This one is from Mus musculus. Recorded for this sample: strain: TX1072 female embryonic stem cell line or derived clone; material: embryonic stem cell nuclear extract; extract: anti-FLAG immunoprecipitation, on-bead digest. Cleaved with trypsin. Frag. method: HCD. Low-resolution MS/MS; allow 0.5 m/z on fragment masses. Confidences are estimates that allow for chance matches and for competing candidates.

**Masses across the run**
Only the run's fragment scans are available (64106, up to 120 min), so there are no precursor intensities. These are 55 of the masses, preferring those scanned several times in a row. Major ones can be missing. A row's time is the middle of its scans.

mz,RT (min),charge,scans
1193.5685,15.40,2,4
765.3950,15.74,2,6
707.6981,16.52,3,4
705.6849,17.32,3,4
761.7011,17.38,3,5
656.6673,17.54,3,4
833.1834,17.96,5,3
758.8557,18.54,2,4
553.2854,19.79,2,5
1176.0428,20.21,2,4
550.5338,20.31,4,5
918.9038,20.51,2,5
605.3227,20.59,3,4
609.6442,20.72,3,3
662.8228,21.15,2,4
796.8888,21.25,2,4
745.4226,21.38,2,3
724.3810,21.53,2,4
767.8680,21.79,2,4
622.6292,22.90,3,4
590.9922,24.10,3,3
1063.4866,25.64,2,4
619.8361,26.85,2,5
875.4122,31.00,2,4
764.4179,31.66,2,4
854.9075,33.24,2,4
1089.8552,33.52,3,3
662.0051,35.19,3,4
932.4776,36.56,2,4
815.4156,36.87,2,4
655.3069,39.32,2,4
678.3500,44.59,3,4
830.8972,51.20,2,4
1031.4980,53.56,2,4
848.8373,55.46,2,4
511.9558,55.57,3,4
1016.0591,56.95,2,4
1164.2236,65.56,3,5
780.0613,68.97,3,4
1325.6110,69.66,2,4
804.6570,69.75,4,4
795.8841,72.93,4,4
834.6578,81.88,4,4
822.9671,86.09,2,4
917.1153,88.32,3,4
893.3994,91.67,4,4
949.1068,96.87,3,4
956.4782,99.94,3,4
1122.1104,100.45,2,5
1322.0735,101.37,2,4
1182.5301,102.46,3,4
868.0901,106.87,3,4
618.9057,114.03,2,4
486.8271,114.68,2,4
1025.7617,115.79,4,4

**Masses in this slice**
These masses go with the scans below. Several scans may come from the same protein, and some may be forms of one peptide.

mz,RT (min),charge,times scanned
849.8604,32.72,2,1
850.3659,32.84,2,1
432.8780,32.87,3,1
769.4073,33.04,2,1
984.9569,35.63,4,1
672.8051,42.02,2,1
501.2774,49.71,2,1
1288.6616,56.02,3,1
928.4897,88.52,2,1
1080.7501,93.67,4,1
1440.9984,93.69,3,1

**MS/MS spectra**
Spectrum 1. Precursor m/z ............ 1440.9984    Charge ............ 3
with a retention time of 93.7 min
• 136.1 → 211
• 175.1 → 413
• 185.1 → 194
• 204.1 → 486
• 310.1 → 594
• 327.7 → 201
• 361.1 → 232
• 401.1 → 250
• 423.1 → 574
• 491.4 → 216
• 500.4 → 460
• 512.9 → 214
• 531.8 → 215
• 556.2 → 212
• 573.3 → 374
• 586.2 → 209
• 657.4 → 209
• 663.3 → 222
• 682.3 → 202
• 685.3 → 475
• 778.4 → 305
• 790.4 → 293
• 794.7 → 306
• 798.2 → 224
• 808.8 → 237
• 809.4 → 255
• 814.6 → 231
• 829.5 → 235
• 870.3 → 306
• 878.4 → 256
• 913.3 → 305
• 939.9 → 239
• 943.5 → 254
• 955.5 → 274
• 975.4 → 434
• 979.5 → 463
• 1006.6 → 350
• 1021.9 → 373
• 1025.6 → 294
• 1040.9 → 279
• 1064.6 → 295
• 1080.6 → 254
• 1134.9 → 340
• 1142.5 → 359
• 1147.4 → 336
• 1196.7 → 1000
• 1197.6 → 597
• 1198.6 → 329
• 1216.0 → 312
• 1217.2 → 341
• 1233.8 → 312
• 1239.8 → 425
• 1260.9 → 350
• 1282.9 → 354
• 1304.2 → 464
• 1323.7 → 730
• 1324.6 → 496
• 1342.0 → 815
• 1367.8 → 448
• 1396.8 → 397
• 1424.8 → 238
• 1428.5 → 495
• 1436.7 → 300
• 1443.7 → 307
Top candidate: GDHLYVLDTSGGEWWYAHNTTEMGYIPSSYVQPLNYR picked at isotope +1 (prob. 85%); else another sequence or form (prob. 15%)
From: SH3 domain-binding protein 4 (Sh3bp4, Q921I6)
Peak assignments:
• 136.1 → 211 immonium Y
• 175.1 → 413 y1
• 185.1 → 194 n/a
• 204.1 → 486 n/a
• 310.1 → 594 b3
• 327.7 → 201 n/a
• 361.1 → 232 n/a
• 401.1 → 250 n/a
• 423.1 → 574 b4
• 491.4 → 216 n/a
• 500.4 → 460 n/a
• 512.9 → 214 n/a
• 531.8 → 215 n/a
• 556.2 → 212 n/a
• 573.3 → 374 n/a
• 586.2 → 209 b5
• 657.4 → 209 a6
• 663.3 → 222 n/a
• 682.3 → 202 n/a
• 685.3 → 475 b6
• 778.4 → 305 n/a
• 790.4 → 293 y6
• 794.7 → 306 n/a
• 798.2 → 224 n/a
• 808.8 → 237 n/a
• 809.4 → 255 n/a
• 814.6 → 231 y21 3+
• 829.5 → 235 n/a
• 870.3 → 306 n/a
• 878.4 → 256 n/a
• 913.3 → 305 b8
• 939.9 → 239 n/a
• 943.5 → 254 n/a
• 955.5 → 274 n/a
• 975.4 → 434 n/a
• 979.5 → 463 n/a
• 1006.6 → 350 n/a
• 1021.9 → 373 n/a
• 1025.6 → 294 n/a
• 1040.9 → 279 n/a
• 1064.6 → 295 n/a
• 1080.6 → 254 n/a
• 1134.9 → 340 n/a
• 1142.5 → 359 n/a
• 1147.4 → 336 n/a
• 1196.7 → 1000 n/a
• 1197.6 → 597 n/a
• 1198.6 → 329 n/a
• 1216.0 → 312 n/a
• 1217.2 → 341 n/a
• 1233.8 → 312 n/a
• 1239.8 → 425 n/a
• 1260.9 → 350 n/a
• 1282.9 → 354 n/a
• 1304.2 → 464 n/a
• 1323.7 → 730 y11
• 1324.6 → 496 y11 isotope
• 1342.0 → 815 n/a
• 1367.8 → 448 n/a
• 1396.8 → 397 n/a
• 1424.8 → 238 n/a
• 1428.5 → 495 n/a
• 1436.7 → 300 y12
• 1443.7 → 307 n/a

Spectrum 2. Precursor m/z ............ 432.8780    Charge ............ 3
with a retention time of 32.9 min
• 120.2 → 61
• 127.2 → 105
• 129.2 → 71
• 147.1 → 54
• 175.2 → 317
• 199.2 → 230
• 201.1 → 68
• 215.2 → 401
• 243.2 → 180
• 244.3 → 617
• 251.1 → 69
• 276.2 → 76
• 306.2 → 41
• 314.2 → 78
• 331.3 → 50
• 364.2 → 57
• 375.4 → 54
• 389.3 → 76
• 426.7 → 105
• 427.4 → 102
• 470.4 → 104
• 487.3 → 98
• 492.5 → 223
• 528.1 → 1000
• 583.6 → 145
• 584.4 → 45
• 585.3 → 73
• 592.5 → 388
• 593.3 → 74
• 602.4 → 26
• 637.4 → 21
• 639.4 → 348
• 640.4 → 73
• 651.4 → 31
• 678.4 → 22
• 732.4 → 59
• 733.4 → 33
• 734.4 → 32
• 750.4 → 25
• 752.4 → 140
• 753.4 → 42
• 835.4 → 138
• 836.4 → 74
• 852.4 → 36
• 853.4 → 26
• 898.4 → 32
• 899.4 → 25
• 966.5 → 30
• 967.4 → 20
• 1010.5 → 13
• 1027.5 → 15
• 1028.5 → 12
Top candidate: LEAMCFDGVRR (prob. 99%)
From: Eukaryotic translation initiation factor 1A (Eif1a, Q60872)
Peak assignments:
• 120.2 → 61 immonium F
• 127.2 → 105 n/a
• 129.2 → 71 n/a
• 147.1 → 54 n/a
• 175.2 → 317 y1
• 199.2 → 230 n/a
• 201.1 → 68 n/a
• 215.2 → 401 a2
• 243.2 → 180 b2
• 244.3 → 617 y4 2+
• 251.1 → 69 n/a
• 276.2 → 76 n/a
• 306.2 → 41 n/a
• 314.2 → 78 n/a
• 331.3 → 50 y2
• 364.2 → 57 n/a
• 375.4 → 54 y6 2+
• 389.3 → 76 n/a
• 426.7 → 105 y7 2+
• 427.4 → 102 n/a
• 470.4 → 104 y4-NH3
• 487.3 → 98 y4
• 492.5 → 223 y8 2+
• 528.1 → 1000 y9 2+
• 583.6 → 145 y10-H2O 2+
• 584.4 → 45 n/a
• 585.3 → 73 n/a
• 592.5 → 388 y10 2+
• 593.3 → 74 n/a
• 602.4 → 26 y5
• 637.4 → 21 n/a
• 639.4 → 348 n/a
• 640.4 → 73 n/a
• 651.4 → 31 n/a
• 678.4 → 22 n/a
• 732.4 → 59 y6-NH3
• 733.4 → 33 y6-NH3 isotope
• 734.4 → 32 n/a
• 750.4 → 25 n/a
• 752.4 → 140 n/a
• 753.4 → 42 n/a
• 835.4 → 138 y7-NH3
• 836.4 → 74 y7-NH3 isotope
• 852.4 → 36 y7
• 853.4 → 26 n/a
• 898.4 → 32 n/a
• 899.4 → 25 n/a
• 966.5 → 30 b9
• 967.4 → 20 b9 isotope
• 1010.5 → 13 n/a
• 1027.5 → 15 n/a
• 1028.5 → 12 n/a

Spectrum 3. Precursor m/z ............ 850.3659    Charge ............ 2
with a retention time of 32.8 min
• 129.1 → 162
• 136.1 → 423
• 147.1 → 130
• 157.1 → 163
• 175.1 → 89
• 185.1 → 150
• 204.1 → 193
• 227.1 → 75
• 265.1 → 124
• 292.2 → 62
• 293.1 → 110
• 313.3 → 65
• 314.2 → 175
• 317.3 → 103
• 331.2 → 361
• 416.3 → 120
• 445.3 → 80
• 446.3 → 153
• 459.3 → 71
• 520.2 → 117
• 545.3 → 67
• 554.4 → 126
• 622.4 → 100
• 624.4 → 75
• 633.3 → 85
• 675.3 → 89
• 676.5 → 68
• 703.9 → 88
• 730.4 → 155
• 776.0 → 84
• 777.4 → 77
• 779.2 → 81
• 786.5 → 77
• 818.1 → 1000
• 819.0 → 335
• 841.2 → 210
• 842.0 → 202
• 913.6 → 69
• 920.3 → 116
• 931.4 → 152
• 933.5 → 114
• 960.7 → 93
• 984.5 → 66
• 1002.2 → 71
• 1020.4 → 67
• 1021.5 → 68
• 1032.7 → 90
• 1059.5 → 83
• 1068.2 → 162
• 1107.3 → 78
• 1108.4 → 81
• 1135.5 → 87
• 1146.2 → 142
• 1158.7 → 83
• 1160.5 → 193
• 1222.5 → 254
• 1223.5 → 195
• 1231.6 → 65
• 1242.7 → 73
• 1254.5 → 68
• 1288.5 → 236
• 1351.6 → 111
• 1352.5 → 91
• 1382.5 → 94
Top candidate: ALYESDENCEVDPSK picked at isotope +1 (prob. 99%)
From: Disabled homolog 2-interacting protein (Dab2ip, Q3UHC7)
Peak assignments:
• 129.1 → 162 y1-H2O
• 136.1 → 423 immonium Y
• 147.1 → 130 y1
• 157.1 → 163 a2
• 175.1 → 89 n/a
• 185.1 → 150 b2
• 204.1 → 193 n/a
• 227.1 → 75 n/a
• 265.1 → 124 n/a
• 292.2 → 62 n/a
• 293.1 → 110 n/a
• 313.3 → 65 y3-H2O
• 314.2 → 175 y3-NH3
• 317.3 → 103 n/a
• 331.2 → 361 y3
• 416.3 → 120 n/a
• 445.3 → 80 n/a
• 446.3 → 153 y4
• 459.3 → 71 b4-H2O
• 520.2 → 117 n/a
• 545.3 → 67 y5
• 554.4 → 126 n/a
• 622.4 → 100 n/a
• 624.4 → 75 n/a
• 633.3 → 85 n/a
• 675.3 → 89 n/a
• 676.5 → 68 n/a
• 703.9 → 88 n/a
• 730.4 → 155 n/a
• 776.0 → 84 n/a
• 777.4 → 77 y7
• 779.2 → 81 n/a
• 786.5 → 77 n/a
• 818.1 → 1000 n/a
• 819.0 → 335 n/a
• 841.2 → 210 precursor-H2O 2+
• 842.0 → 202 n/a
• 913.6 → 69 n/a
• 920.3 → 116 n/a
• 931.4 → 152 n/a
• 933.5 → 114 n/a
• 960.7 → 93 n/a
• 984.5 → 66 n/a
• 1002.2 → 71 n/a
• 1020.4 → 67 y9
• 1021.5 → 68 n/a
• 1032.7 → 90 n/a
• 1059.5 → 83 n/a
• 1068.2 → 162 n/a
• 1107.3 → 78 n/a
• 1108.4 → 81 n/a
• 1135.5 → 87 y10
• 1146.2 → 142 n/a
• 1158.7 → 83 n/a
• 1160.5 → 193 n/a
• 1222.5 → 254 y11
• 1223.5 → 195 y11 isotope
• 1231.6 → 65 n/a
• 1242.7 → 73 n/a
• 1254.5 → 68 n/a
• 1288.5 → 236 n/a
• 1351.6 → 111 y12
• 1352.5 → 91 y12 isotope
• 1382.5 → 94 n/a

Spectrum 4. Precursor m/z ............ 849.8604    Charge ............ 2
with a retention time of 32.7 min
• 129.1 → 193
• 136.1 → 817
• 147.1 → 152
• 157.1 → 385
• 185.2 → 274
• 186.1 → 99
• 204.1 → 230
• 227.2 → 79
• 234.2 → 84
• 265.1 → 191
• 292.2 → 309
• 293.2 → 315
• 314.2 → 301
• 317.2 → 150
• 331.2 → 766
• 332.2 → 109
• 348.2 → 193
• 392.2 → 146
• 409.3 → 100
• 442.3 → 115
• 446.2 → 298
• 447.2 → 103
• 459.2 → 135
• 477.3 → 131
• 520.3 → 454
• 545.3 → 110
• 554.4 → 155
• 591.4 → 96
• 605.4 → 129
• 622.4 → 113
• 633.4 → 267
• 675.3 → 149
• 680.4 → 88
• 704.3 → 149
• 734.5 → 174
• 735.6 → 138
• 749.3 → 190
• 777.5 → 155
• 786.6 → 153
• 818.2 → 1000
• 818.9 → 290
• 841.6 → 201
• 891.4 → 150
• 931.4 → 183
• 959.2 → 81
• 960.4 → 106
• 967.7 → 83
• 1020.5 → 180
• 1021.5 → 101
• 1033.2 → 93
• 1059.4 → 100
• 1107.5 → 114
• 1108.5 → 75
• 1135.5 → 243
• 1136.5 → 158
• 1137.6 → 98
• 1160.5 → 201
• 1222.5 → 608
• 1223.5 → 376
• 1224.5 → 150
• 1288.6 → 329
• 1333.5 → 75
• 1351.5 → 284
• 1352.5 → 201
Top candidate: ALYESDENCEVDPSK (prob. 99%)
From: Disabled homolog 2-interacting protein (Dab2ip, Q3UHC7)
Peak assignments:
• 129.1 → 193 y1-H2O
• 136.1 → 817 immonium Y
• 147.1 → 152 y1
• 157.1 → 385 a2
• 185.2 → 274 b2
• 186.1 → 99 n/a
• 204.1 → 230 n/a
• 227.2 → 79 n/a
• 234.2 → 84 y2
• 265.1 → 191 n/a
• 292.2 → 309 n/a
• 293.2 → 315 n/a
• 314.2 → 301 y3-NH3
• 317.2 → 150 n/a
• 331.2 → 766 y3
• 332.2 → 109 n/a
• 348.2 → 193 b3
• 392.2 → 146 n/a
• 409.3 → 100 n/a
• 442.3 → 115 n/a
• 446.2 → 298 y4
• 447.2 → 103 y4 isotope
• 459.2 → 135 b4-H2O
• 477.3 → 131 b4
• 520.3 → 454 n/a
• 545.3 → 110 y5
• 554.4 → 155 n/a
• 591.4 → 96 n/a
• 605.4 → 129 n/a
• 622.4 → 113 n/a
• 633.4 → 267 n/a
• 675.3 → 149 n/a
• 680.4 → 88 n/a
• 704.3 → 149 n/a
• 734.5 → 174 n/a
• 735.6 → 138 n/a
• 749.3 → 190 n/a
• 777.5 → 155 y7
• 786.6 → 153 n/a
• 818.2 → 1000 n/a
• 818.9 → 290 n/a
• 841.6 → 201 n/a
• 891.4 → 150 y8
• 931.4 → 183 n/a
• 959.2 → 81 n/a
• 960.4 → 106 n/a
• 967.7 → 83 n/a
• 1020.5 → 180 y9
• 1021.5 → 101 y9 isotope
• 1033.2 → 93 n/a
• 1059.4 → 100 n/a
• 1107.5 → 114 n/a
• 1108.5 → 75 n/a
• 1135.5 → 243 y10
• 1136.5 → 158 n/a
• 1137.6 → 98 n/a
• 1160.5 → 201 n/a
• 1222.5 → 608 y11
• 1223.5 → 376 y11 isotope
• 1224.5 → 150 n/a
• 1288.6 → 329 n/a
• 1333.5 → 75 y12-H2O
• 1351.5 → 284 y12
• 1352.5 → 201 y12 isotope

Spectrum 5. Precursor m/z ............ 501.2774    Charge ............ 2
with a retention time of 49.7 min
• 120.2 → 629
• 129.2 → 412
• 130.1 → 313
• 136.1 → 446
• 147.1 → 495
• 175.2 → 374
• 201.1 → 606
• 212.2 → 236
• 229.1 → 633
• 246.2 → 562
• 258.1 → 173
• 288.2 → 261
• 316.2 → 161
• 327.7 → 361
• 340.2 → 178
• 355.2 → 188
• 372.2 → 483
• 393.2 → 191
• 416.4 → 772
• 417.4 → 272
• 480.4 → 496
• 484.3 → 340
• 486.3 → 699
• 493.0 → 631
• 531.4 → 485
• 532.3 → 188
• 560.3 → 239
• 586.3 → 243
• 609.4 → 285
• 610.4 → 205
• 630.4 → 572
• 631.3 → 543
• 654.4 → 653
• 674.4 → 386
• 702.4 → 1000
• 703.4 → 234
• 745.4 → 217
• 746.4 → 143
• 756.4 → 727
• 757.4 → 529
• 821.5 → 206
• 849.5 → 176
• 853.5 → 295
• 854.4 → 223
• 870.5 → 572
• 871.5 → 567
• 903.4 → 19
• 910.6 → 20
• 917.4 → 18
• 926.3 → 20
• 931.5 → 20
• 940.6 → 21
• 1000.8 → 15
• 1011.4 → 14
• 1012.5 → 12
Top candidate: EASKRPSAR (prob. 45%); else another sequence or form (prob. 55%)
From: Serine/threonine-protein kinase PINK1, mitochondrial (Pink1, Q99MQ3), if the peptide is right
Peak assignments:
• 120.2 → 629 n/a
• 129.2 → 412 n/a
• 130.1 → 313 n/a
• 136.1 → 446 n/a
• 147.1 → 495 n/a
• 175.2 → 374 y1
• 201.1 → 606 b2
• 212.2 → 236 n/a
• 229.1 → 633 n/a
• 246.2 → 562 y2
• 258.1 → 173 n/a
• 288.2 → 261 b3
• 316.2 → 161 y3-NH3
• 327.7 → 361 n/a
• 340.2 → 178 n/a
• 355.2 → 188 n/a
• 372.2 → 483 n/a
• 393.2 → 191 n/a
• 416.4 → 772 b4
• 417.4 → 272 b4 isotope
• 480.4 → 496 n/a
• 484.3 → 340 n/a
• 486.3 → 699 n/a
• 493.0 → 631 n/a
• 531.4 → 485 n/a
• 532.3 → 188 n/a
• 560.3 → 239 n/a
• 586.3 → 243 y5
• 609.4 → 285 n/a
• 610.4 → 205 n/a
• 630.4 → 572 n/a
• 631.3 → 543 n/a
• 654.4 → 653 n/a
• 674.4 → 386 n/a
• 702.4 → 1000 n/a
• 703.4 → 234 n/a
• 745.4 → 217 n/a
• 746.4 → 143 n/a
• 756.4 → 727 b7
• 757.4 → 529 n/a
• 821.5 → 206 n/a
• 849.5 → 176 n/a
• 853.5 → 295 n/a
• 854.4 → 223 n/a
• 870.5 → 572 n/a
• 871.5 → 567 n/a
• 903.4 → 19 n/a
• 910.6 → 20 n/a
• 917.4 → 18 n/a
• 926.3 → 20 n/a
• 931.5 → 20 n/a
• 940.6 → 21 n/a
• 1000.8 → 15 n/a
• 1011.4 → 14 n/a
• 1012.5 → 12 n/a

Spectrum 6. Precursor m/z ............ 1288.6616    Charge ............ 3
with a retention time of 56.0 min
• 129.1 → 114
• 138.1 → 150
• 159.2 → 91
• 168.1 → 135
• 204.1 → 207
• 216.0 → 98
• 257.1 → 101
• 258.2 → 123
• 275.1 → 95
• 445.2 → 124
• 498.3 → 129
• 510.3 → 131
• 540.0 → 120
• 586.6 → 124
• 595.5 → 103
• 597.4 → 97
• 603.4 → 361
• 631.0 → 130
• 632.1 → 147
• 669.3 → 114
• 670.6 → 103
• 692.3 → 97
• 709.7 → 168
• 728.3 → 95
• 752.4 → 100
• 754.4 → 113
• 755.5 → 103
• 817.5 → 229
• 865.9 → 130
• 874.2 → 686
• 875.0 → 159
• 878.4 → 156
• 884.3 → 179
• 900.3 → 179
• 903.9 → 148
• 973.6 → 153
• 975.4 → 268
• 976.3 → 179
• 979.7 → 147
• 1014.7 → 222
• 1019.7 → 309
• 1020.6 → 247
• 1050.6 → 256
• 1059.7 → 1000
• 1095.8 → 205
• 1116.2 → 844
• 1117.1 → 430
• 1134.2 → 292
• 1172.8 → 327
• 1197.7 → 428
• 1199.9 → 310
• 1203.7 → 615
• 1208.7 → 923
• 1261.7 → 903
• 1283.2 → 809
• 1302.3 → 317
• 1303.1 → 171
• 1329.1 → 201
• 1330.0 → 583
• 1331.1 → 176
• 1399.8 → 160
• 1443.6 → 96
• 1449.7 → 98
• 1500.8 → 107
Top candidate: ILRDVHTALSTPGSGQLPGTNDLASTPGSGSSSVSAGLQK (prob. 90%)
From: Disabled homolog 2-interacting protein (Dab2ip, Q3UHC7)
Peak assignments:
• 129.1 → 114 n/a
• 138.1 → 150 y2 2+
• 159.2 → 91 n/a
• 168.1 → 135 n/a
• 204.1 → 207 n/a
• 216.0 → 98 n/a
• 257.1 → 101 y2-H2O
• 258.2 → 123 y2-NH3
• 275.1 → 95 y2
• 445.2 → 124 y4
• 498.3 → 129 b4
• 510.3 → 131 b9 2+
• 540.0 → 120 n/a
• 586.6 → 124 n/a
• 595.5 → 103 n/a
• 597.4 → 97 b5
• 603.4 → 361 y6
• 631.0 → 130 n/a
• 632.1 → 147 n/a
• 669.3 → 114 n/a
• 670.6 → 103 n/a
• 692.3 → 97 n/a
• 709.7 → 168 n/a
• 728.3 → 95 n/a
• 752.4 → 100 n/a
• 754.4 → 113 n/a
• 755.5 → 103 n/a
• 817.5 → 229 n/a
• 865.9 → 130 n/a
• 874.2 → 686 b17 2+
• 875.0 → 159 n/a
• 878.4 → 156 n/a
• 884.3 → 179 n/a
• 900.3 → 179 n/a
• 903.9 → 148 n/a
• 973.6 → 153 y21-H2O 2+
• 975.4 → 268 n/a
• 976.3 → 179 n/a
• 979.7 → 147 n/a
• 1014.7 → 222 n/a
• 1019.7 → 309 b9
• 1020.6 → 247 n/a
• 1050.6 → 256 n/a
• 1059.7 → 1000 y23 2+
• 1095.8 → 205 n/a
• 1116.2 → 844 y24 2+ or b22 2+
• 1117.1 → 430 n/a
• 1134.2 → 292 n/a
• 1172.8 → 327 b23 2+
• 1197.7 → 428 b38 3+
• 1199.9 → 310 n/a
• 1203.7 → 615 n/a
• 1208.7 → 923 n/a
• 1261.7 → 903 y14
• 1283.2 → 809 n/a
• 1302.3 → 317 b26 2+
• 1303.1 → 171 n/a
• 1329.1 → 201 y29 2+
• 1330.0 → 583 n/a
• 1331.1 → 176 n/a
• 1399.8 → 160 n/a
• 1443.6 → 96 n/a
• 1449.7 → 98 y16
• 1500.8 → 107 n/a

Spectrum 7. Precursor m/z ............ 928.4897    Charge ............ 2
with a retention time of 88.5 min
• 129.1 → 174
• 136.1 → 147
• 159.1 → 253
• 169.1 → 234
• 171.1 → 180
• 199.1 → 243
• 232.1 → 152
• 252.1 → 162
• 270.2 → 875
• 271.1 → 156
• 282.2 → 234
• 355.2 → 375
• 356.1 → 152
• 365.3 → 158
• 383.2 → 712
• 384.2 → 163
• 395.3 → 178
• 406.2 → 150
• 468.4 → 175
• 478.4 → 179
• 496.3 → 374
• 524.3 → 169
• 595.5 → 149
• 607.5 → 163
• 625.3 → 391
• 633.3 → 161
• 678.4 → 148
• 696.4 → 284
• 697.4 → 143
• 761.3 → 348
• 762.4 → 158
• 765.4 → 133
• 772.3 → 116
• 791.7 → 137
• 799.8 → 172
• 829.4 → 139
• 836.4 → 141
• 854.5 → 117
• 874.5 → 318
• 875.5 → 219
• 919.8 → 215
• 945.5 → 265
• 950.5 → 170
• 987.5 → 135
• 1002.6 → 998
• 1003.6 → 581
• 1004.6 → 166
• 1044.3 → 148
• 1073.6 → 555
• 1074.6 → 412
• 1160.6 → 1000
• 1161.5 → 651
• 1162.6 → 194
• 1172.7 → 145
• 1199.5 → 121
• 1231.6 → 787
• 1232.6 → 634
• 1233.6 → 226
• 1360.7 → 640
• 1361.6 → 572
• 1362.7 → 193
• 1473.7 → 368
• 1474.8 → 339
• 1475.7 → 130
Top candidate: TPAILEASAGAIQNLCAGR (prob. 99%)
From: Catenin delta-1 (Ctnnd1, P30999)
Peak assignments:
• 129.1 → 174 n/a
• 136.1 → 147 n/a
• 159.1 → 253 n/a
• 169.1 → 234 n/a
• 171.1 → 180 a2
• 199.1 → 243 b2
• 232.1 → 152 y2
• 252.1 → 162 b3-H2O
• 270.2 → 875 b3
• 271.1 → 156 n/a
• 282.2 → 234 n/a
• 355.2 → 375 a4
• 356.1 → 152 n/a
• 365.3 → 158 b4-H2O
• 383.2 → 712 b4
• 384.2 → 163 b4 isotope
• 395.3 → 178 n/a
• 406.2 → 150 y4
• 468.4 → 175 a5
• 478.4 → 179 b5-H2O
• 496.3 → 374 b5
• 524.3 → 169 n/a
• 595.5 → 149 n/a
• 607.5 → 163 y13-H2O 2+ or b6-H2O
• 625.3 → 391 b6
• 633.3 → 161 y6
• 678.4 → 148 b7-H2O
• 696.4 → 284 b7
• 697.4 → 143 b7 isotope
• 761.3 → 348 y7
• 762.4 → 158 y7 isotope
• 765.4 → 133 b8-H2O
• 772.3 → 116 n/a
• 791.7 → 137 n/a
• 799.8 → 172 n/a
• 829.4 → 139 y17 2+
• 836.4 → 141 b9-H2O
• 854.5 → 117 b9
• 874.5 → 318 y8
• 875.5 → 219 y8 isotope
• 919.8 → 215 precursor-H2O 2+
• 945.5 → 265 y9
• 950.5 → 170 n/a
• 987.5 → 135 n/a
• 1002.6 → 998 y10
• 1003.6 → 581 y10 isotope
• 1004.6 → 166 n/a
• 1044.3 → 148 n/a
• 1073.6 → 555 y11
• 1074.6 → 412 y11 isotope
• 1160.6 → 1000 y12
• 1161.5 → 651 y12 isotope
• 1162.6 → 194 n/a
• 1172.7 → 145 n/a
• 1199.5 → 121 n/a
• 1231.6 → 787 y13
• 1232.6 → 634 y13 isotope
• 1233.6 → 226 n/a
• 1360.7 → 640 y14
• 1361.6 → 572 y14 isotope
• 1362.7 → 193 n/a
• 1473.7 → 368 y15
• 1474.8 → 339 y15 isotope
• 1475.7 → 130 n/a

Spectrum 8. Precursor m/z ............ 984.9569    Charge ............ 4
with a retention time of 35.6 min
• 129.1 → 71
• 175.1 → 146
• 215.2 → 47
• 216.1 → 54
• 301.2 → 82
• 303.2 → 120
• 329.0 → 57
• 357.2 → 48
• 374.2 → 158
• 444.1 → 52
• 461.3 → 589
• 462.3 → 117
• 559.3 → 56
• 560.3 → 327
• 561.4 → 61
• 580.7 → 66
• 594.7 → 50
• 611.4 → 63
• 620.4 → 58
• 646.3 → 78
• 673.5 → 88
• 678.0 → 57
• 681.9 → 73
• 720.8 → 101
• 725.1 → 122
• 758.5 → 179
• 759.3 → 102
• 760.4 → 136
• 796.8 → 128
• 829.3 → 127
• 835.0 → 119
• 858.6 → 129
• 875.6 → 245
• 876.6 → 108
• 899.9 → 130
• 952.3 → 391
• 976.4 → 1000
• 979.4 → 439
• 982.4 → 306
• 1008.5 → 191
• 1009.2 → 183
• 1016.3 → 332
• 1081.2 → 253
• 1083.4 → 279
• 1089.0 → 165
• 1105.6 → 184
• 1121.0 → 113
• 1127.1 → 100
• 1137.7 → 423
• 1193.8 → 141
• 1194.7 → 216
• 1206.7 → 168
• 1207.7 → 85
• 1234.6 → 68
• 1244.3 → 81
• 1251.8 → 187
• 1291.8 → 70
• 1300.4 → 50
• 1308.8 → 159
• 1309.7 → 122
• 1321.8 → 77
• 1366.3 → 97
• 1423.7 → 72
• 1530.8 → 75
Top candidate: TGGIGDSRPPSFHPHASGGSQENLDNDTETDSLVSAQR (prob. 99%)
From: Segment polarity protein dishevelled homolog DVL-3 (Dvl3, Q61062)
Peak assignments:
• 129.1 → 71 n/a
• 175.1 → 146 y1
• 215.2 → 47 n/a
• 216.1 → 54 b3
• 301.2 → 82 a4
• 303.2 → 120 y2
• 329.0 → 57 n/a
• 357.2 → 48 y3-NH3
• 374.2 → 158 y3
• 444.1 → 52 n/a
• 461.3 → 589 y4
• 462.3 → 117 y4 isotope
• 559.3 → 56 n/a
• 560.3 → 327 y5
• 561.4 → 61 y5 isotope
• 580.7 → 66 n/a
• 594.7 → 50 n/a
• 611.4 → 63 n/a
• 620.4 → 58 n/a
• 646.3 → 78 n/a
• 673.5 → 88 y6
• 678.0 → 57 n/a
• 681.9 → 73 n/a
• 720.8 → 101 b22 3+
• 725.1 → 122 n/a
• 758.5 → 179 n/a
• 759.3 → 102 n/a
• 760.4 → 136 y7
• 796.8 → 128 b24 3+
• 829.3 → 127 n/a
• 835.0 → 119 b25 3+
• 858.6 → 129 n/a
• 875.6 → 245 y8
• 876.6 → 108 y8 isotope
• 899.9 → 130 b19-NH3 2+ or b19-H2O 2+
• 952.3 → 391 b20 2+
• 976.4 → 1000 y9
• 979.4 → 439 n/a
• 982.4 → 306 n/a
• 1008.5 → 191 b11-NH3
• 1009.2 → 183 n/a
• 1016.3 → 332 b21 2+
• 1081.2 → 253 n/a
• 1083.4 → 279 n/a
• 1089.0 → 165 b32 3+
• 1105.6 → 184 y10
• 1121.0 → 113 n/a
• 1127.1 → 100 n/a
• 1137.7 → 423 b23 2+
• 1193.8 → 141 n/a
• 1194.7 → 216 n/a
• 1206.7 → 168 y11
• 1207.7 → 85 y11 isotope
• 1234.6 → 68 n/a
• 1244.3 → 81 n/a
• 1251.8 → 187 b25 2+
• 1291.8 → 70 b13-H2O
• 1300.4 → 50 n/a
• 1308.8 → 159 b26 2+
• 1309.7 → 122 n/a
• 1321.8 → 77 y12
• 1366.3 → 97 b27 2+
• 1423.7 → 72 n/a
• 1530.8 → 75 n/a

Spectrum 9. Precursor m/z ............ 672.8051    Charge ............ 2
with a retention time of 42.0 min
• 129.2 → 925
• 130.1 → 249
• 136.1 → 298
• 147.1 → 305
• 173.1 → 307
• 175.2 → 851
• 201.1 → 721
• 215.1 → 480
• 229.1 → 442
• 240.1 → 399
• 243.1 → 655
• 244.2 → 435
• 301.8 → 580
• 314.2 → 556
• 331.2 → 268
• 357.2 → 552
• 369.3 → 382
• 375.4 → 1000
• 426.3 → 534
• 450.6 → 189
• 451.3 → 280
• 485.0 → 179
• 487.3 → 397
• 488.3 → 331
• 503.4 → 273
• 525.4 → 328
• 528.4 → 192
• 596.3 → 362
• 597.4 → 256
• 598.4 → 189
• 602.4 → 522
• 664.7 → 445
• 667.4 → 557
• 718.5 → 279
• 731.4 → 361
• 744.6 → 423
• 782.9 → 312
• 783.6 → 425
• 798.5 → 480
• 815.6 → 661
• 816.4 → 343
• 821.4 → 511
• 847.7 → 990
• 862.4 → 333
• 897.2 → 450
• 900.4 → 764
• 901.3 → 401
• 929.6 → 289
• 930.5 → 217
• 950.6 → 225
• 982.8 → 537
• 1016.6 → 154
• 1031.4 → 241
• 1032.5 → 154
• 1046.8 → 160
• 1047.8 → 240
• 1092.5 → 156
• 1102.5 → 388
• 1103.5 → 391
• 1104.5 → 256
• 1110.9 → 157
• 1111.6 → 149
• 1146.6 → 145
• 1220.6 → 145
Relative to scan 2, the neutral mass is about 47.98 Da heavier. Shared peaks include that scan's b2, y1, y2, y4, y5 and y6 2+. Moved by the same mass: scan 2's y7 to 900.4.
Top candidate: LEAMC(+47.98)FDGVRR (prob. 85%); else another sequence or form (prob. 15%)
From: Eukaryotic translation initiation factor 1A (Eif1a, Q60872)
Peak assignments:
• 129.2 → 925 n/a
• 130.1 → 249 n/a
• 136.1 → 298 n/a
• 147.1 → 305 n/a
• 173.1 → 307 n/a
• 175.2 → 851 y1
• 201.1 → 721 n/a
• 215.1 → 480 a2
• 229.1 → 442 n/a
• 240.1 → 399 n/a
• 243.1 → 655 b2
• 244.2 → 435 n/a
• 301.8 → 580 y5 2+
• 314.2 → 556 b3
• 331.2 → 268 y2
• 357.2 → 552 n/a
• 369.3 → 382 n/a
• 375.4 → 1000 y6 2+
• 426.3 → 534 n/a
• 450.6 → 189 n/a
• 451.3 → 280 n/a
• 485.0 → 179 n/a
• 487.3 → 397 y4
• 488.3 → 331 n/a
• 503.4 → 273 n/a
• 525.4 → 328 n/a
• 528.4 → 192 n/a
• 596.3 → 362 b5
• 597.4 → 256 n/a
• 598.4 → 189 n/a
• 602.4 → 522 y5
• 664.7 → 445 n/a
• 667.4 → 557 n/a
• 718.5 → 279 n/a
• 731.4 → 361 n/a
• 744.6 → 423 n/a
• 782.9 → 312 n/a
• 783.6 → 425 n/a
• 798.5 → 480 n/a
• 815.6 → 661 n/a
• 816.4 → 343 n/a
• 821.4 → 511 n/a
• 847.7 → 990 n/a
• 862.4 → 333 n/a
• 897.2 → 450 n/a
• 900.4 → 764 y7
• 901.3 → 401 y7 isotope
• 929.6 → 289 n/a
• 930.5 → 217 n/a
• 950.6 → 225 n/a
• 982.8 → 537 n/a
• 1016.6 → 154 n/a
• 1031.4 → 241 y8
• 1032.5 → 154 y8 isotope
• 1046.8 → 160 n/a
• 1047.8 → 240 n/a
• 1092.5 → 156 n/a
• 1102.5 → 388 y9
• 1103.5 → 391 n/a
• 1104.5 → 256 n/a
• 1110.9 → 157 n/a
• 1111.6 → 149 n/a
• 1146.6 → 145 n/a
• 1220.6 → 145 n/a

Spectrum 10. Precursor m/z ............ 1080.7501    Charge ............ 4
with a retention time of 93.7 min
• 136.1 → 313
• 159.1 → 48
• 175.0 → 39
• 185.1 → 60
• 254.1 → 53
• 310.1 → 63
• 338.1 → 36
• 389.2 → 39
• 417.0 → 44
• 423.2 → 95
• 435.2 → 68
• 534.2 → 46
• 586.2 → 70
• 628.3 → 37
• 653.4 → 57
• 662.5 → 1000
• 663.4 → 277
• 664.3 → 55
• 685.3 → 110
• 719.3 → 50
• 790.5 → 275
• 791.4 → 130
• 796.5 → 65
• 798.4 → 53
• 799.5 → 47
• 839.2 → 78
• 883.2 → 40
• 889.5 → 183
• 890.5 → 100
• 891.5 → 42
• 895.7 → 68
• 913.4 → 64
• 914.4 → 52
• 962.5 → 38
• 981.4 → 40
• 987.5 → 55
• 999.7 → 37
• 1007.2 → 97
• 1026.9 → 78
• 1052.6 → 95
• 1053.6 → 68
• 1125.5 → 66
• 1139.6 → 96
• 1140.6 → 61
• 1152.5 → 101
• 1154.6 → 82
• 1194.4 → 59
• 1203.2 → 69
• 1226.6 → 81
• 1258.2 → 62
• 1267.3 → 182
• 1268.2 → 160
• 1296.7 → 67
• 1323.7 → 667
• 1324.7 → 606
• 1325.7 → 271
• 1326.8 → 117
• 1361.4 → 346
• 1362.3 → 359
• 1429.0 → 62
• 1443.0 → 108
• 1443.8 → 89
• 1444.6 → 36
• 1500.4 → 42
Top candidate: GDHLYVLDTSGGEWWYAHNTTEMGYIPSSYVQPLNYR (prob. 99%)
From: SH3 domain-binding protein 4 (Sh3bp4, Q921I6)
Peak assignments:
• 136.1 → 313 immonium Y
• 159.1 → 48 immonium W
• 175.0 → 39 y1
• 185.1 → 60 n/a
• 254.1 → 53 n/a
• 310.1 → 63 b3
• 338.1 → 36 y2
• 389.2 → 39 n/a
• 417.0 → 44 n/a
• 423.2 → 95 b4
• 435.2 → 68 y3-NH3
• 534.2 → 46 n/a
• 586.2 → 70 b5
• 628.3 → 37 n/a
• 653.4 → 57 n/a
• 662.5 → 1000 y5
• 663.4 → 277 y5 isotope
• 664.3 → 55 n/a
• 685.3 → 110 b6
• 719.3 → 50 n/a
• 790.5 → 275 y6
• 791.4 → 130 y6 isotope
• 796.5 → 65 n/a
• 798.4 → 53 b7
• 799.5 → 47 n/a
• 839.2 → 78 n/a
• 883.2 → 40 n/a
• 889.5 → 183 y7
• 890.5 → 100 y7 isotope
• 891.5 → 42 n/a
• 895.7 → 68 n/a
• 913.4 → 64 b8
• 914.4 → 52 n/a
• 962.5 → 38 n/a
• 981.4 → 40 n/a
• 987.5 → 55 n/a
• 999.7 → 37 n/a
• 1007.2 → 97 n/a
• 1026.9 → 78 n/a
• 1052.6 → 95 y8
• 1053.6 → 68 y8 isotope
• 1125.5 → 66 n/a
• 1139.6 → 96 y9
• 1140.6 → 61 n/a
• 1152.5 → 101 b20 2+
• 1154.6 → 82 n/a
• 1194.4 → 59 n/a
• 1203.2 → 69 n/a
• 1226.6 → 81 y10
• 1258.2 → 62 b22-H2O 2+
• 1267.3 → 182 b22 2+
• 1268.2 → 160 n/a
• 1296.7 → 67 n/a
• 1323.7 → 667 y11
• 1324.7 → 606 y11 isotope
• 1325.7 → 271 n/a
• 1326.8 → 117 n/a
• 1361.4 → 346 b24 2+
• 1362.3 → 359 n/a
• 1429.0 → 62 n/a
• 1443.0 → 108 b25 2+
• 1443.8 → 89 n/a
• 1444.6 → 36 n/a
• 1500.4 → 42 n/a

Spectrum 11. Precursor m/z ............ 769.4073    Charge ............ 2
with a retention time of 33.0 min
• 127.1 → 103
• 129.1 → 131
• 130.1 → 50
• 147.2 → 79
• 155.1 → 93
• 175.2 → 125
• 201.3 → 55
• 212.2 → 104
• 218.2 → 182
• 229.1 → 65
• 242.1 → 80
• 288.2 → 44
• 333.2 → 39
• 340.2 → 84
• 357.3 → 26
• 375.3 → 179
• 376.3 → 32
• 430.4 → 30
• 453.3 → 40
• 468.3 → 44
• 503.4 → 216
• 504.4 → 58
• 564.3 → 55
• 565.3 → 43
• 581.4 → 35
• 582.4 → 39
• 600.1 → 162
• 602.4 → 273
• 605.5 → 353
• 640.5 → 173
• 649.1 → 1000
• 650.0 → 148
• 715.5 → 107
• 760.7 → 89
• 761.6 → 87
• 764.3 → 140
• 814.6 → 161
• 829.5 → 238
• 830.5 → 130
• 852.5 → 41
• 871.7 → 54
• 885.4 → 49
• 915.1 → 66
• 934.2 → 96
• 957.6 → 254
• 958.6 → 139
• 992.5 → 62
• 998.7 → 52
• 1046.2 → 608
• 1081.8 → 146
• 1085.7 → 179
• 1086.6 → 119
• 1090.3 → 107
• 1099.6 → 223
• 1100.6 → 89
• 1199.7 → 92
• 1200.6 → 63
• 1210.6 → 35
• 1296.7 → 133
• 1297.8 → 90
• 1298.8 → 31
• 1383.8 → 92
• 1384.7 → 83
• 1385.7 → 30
Top candidate: GPSPNQQNIVQSLR (prob. 99%)
From: Pleckstrin homology domain containing, family G (with RhoGef domain) member 1 (Plekhg1, A0A5F8MPP0)
Peak assignments:
• 127.1 → 103 a2
• 129.1 → 131 n/a
• 130.1 → 50 n/a
• 147.2 → 79 n/a
• 155.1 → 93 b2
• 175.2 → 125 y1
• 201.3 → 55 n/a
• 212.2 → 104 n/a
• 218.2 → 182 n/a
• 229.1 → 65 n/a
• 242.1 → 80 b3
• 288.2 → 44 y2
• 333.2 → 39 n/a
• 340.2 → 84 n/a
• 357.3 → 26 y3-H2O
• 375.3 → 179 y3
• 376.3 → 32 y3 isotope
• 430.4 → 30 n/a
• 453.3 → 40 b5
• 468.3 → 44 n/a
• 503.4 → 216 y4
• 504.4 → 58 y4 isotope
• 564.3 → 55 b6-NH3
• 565.3 → 43 n/a
• 581.4 → 35 b6
• 582.4 → 39 n/a
• 600.1 → 162 n/a
• 602.4 → 273 y5
• 605.5 → 353 n/a
• 640.5 → 173 n/a
• 649.1 → 1000 y11 2+
• 650.0 → 148 n/a
• 715.5 → 107 y6
• 760.7 → 89 precursor-H2O 2+
• 761.6 → 87 n/a
• 764.3 → 140 n/a
• 814.6 → 161 n/a
• 829.5 → 238 y7
• 830.5 → 130 y7 isotope
• 852.5 → 41 n/a
• 871.7 → 54 n/a
• 885.4 → 49 n/a
• 915.1 → 66 n/a
• 934.2 → 96 n/a
• 957.6 → 254 y8
• 958.6 → 139 y8 isotope
• 992.5 → 62 n/a
• 998.7 → 52 n/a
• 1046.2 → 608 n/a
• 1081.8 → 146 n/a
• 1085.7 → 179 y9
• 1086.6 → 119 y9 isotope
• 1090.3 → 107 n/a
• 1099.6 → 223 n/a
• 1100.6 → 89 n/a
• 1199.7 → 92 y10
• 1200.6 → 63 y10 isotope
• 1210.6 → 35 n/a
• 1296.7 → 133 y11
• 1297.8 → 90 y11 isotope
• 1298.8 → 31 n/a
• 1383.8 → 92 y12
• 1384.7 → 83 y12 isotope
• 1385.7 → 30 n/a

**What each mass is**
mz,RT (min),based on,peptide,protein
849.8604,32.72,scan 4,ALYESDENCEVDPSK,Dab2ip
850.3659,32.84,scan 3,ALYESDENCEVDPSK picked at isotope +1,Dab2ip
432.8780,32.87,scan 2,LEAMCFDGVRR,Eif1a
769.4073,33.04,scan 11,GPSPNQQNIVQSLR,Plekhg1
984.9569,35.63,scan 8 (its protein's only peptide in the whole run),TGGIGDSRPPSFHPHASGGSQENLDNDTETDSLVSAQR,Dvl3 (rests on one peptide)
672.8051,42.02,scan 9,LEAMC(+47.98)FDGVRR,Eif1a
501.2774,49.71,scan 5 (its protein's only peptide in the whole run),EASKRPSAR (only a guess),"Pink1, if the peptide is right (rests on one peptide)"
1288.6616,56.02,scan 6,ILRDVHTALSTPGSGQLPGTNDLASTPGSGSSSVSAGLQK,Dab2ip
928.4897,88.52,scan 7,TPAILEASAGAIQNLCAGR,Ctnnd1
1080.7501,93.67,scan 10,GDHLYVLDTSGGEWWYAHNTTEMGYIPSSYVQPLNYR,Sh3bp4
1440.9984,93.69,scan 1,GDHLYVLDTSGGEWWYAHNTTEMGYIPSSYVQPLNYR picked at isotope +1,Sh3bp4

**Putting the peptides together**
- Scans 3, 4 and 6: 2 peptides of Disabled homolog 2-interacting protein (Dab2ip, Q3UHC7). These scans cover residues 444-458 and 645-684 of its 1189 residues.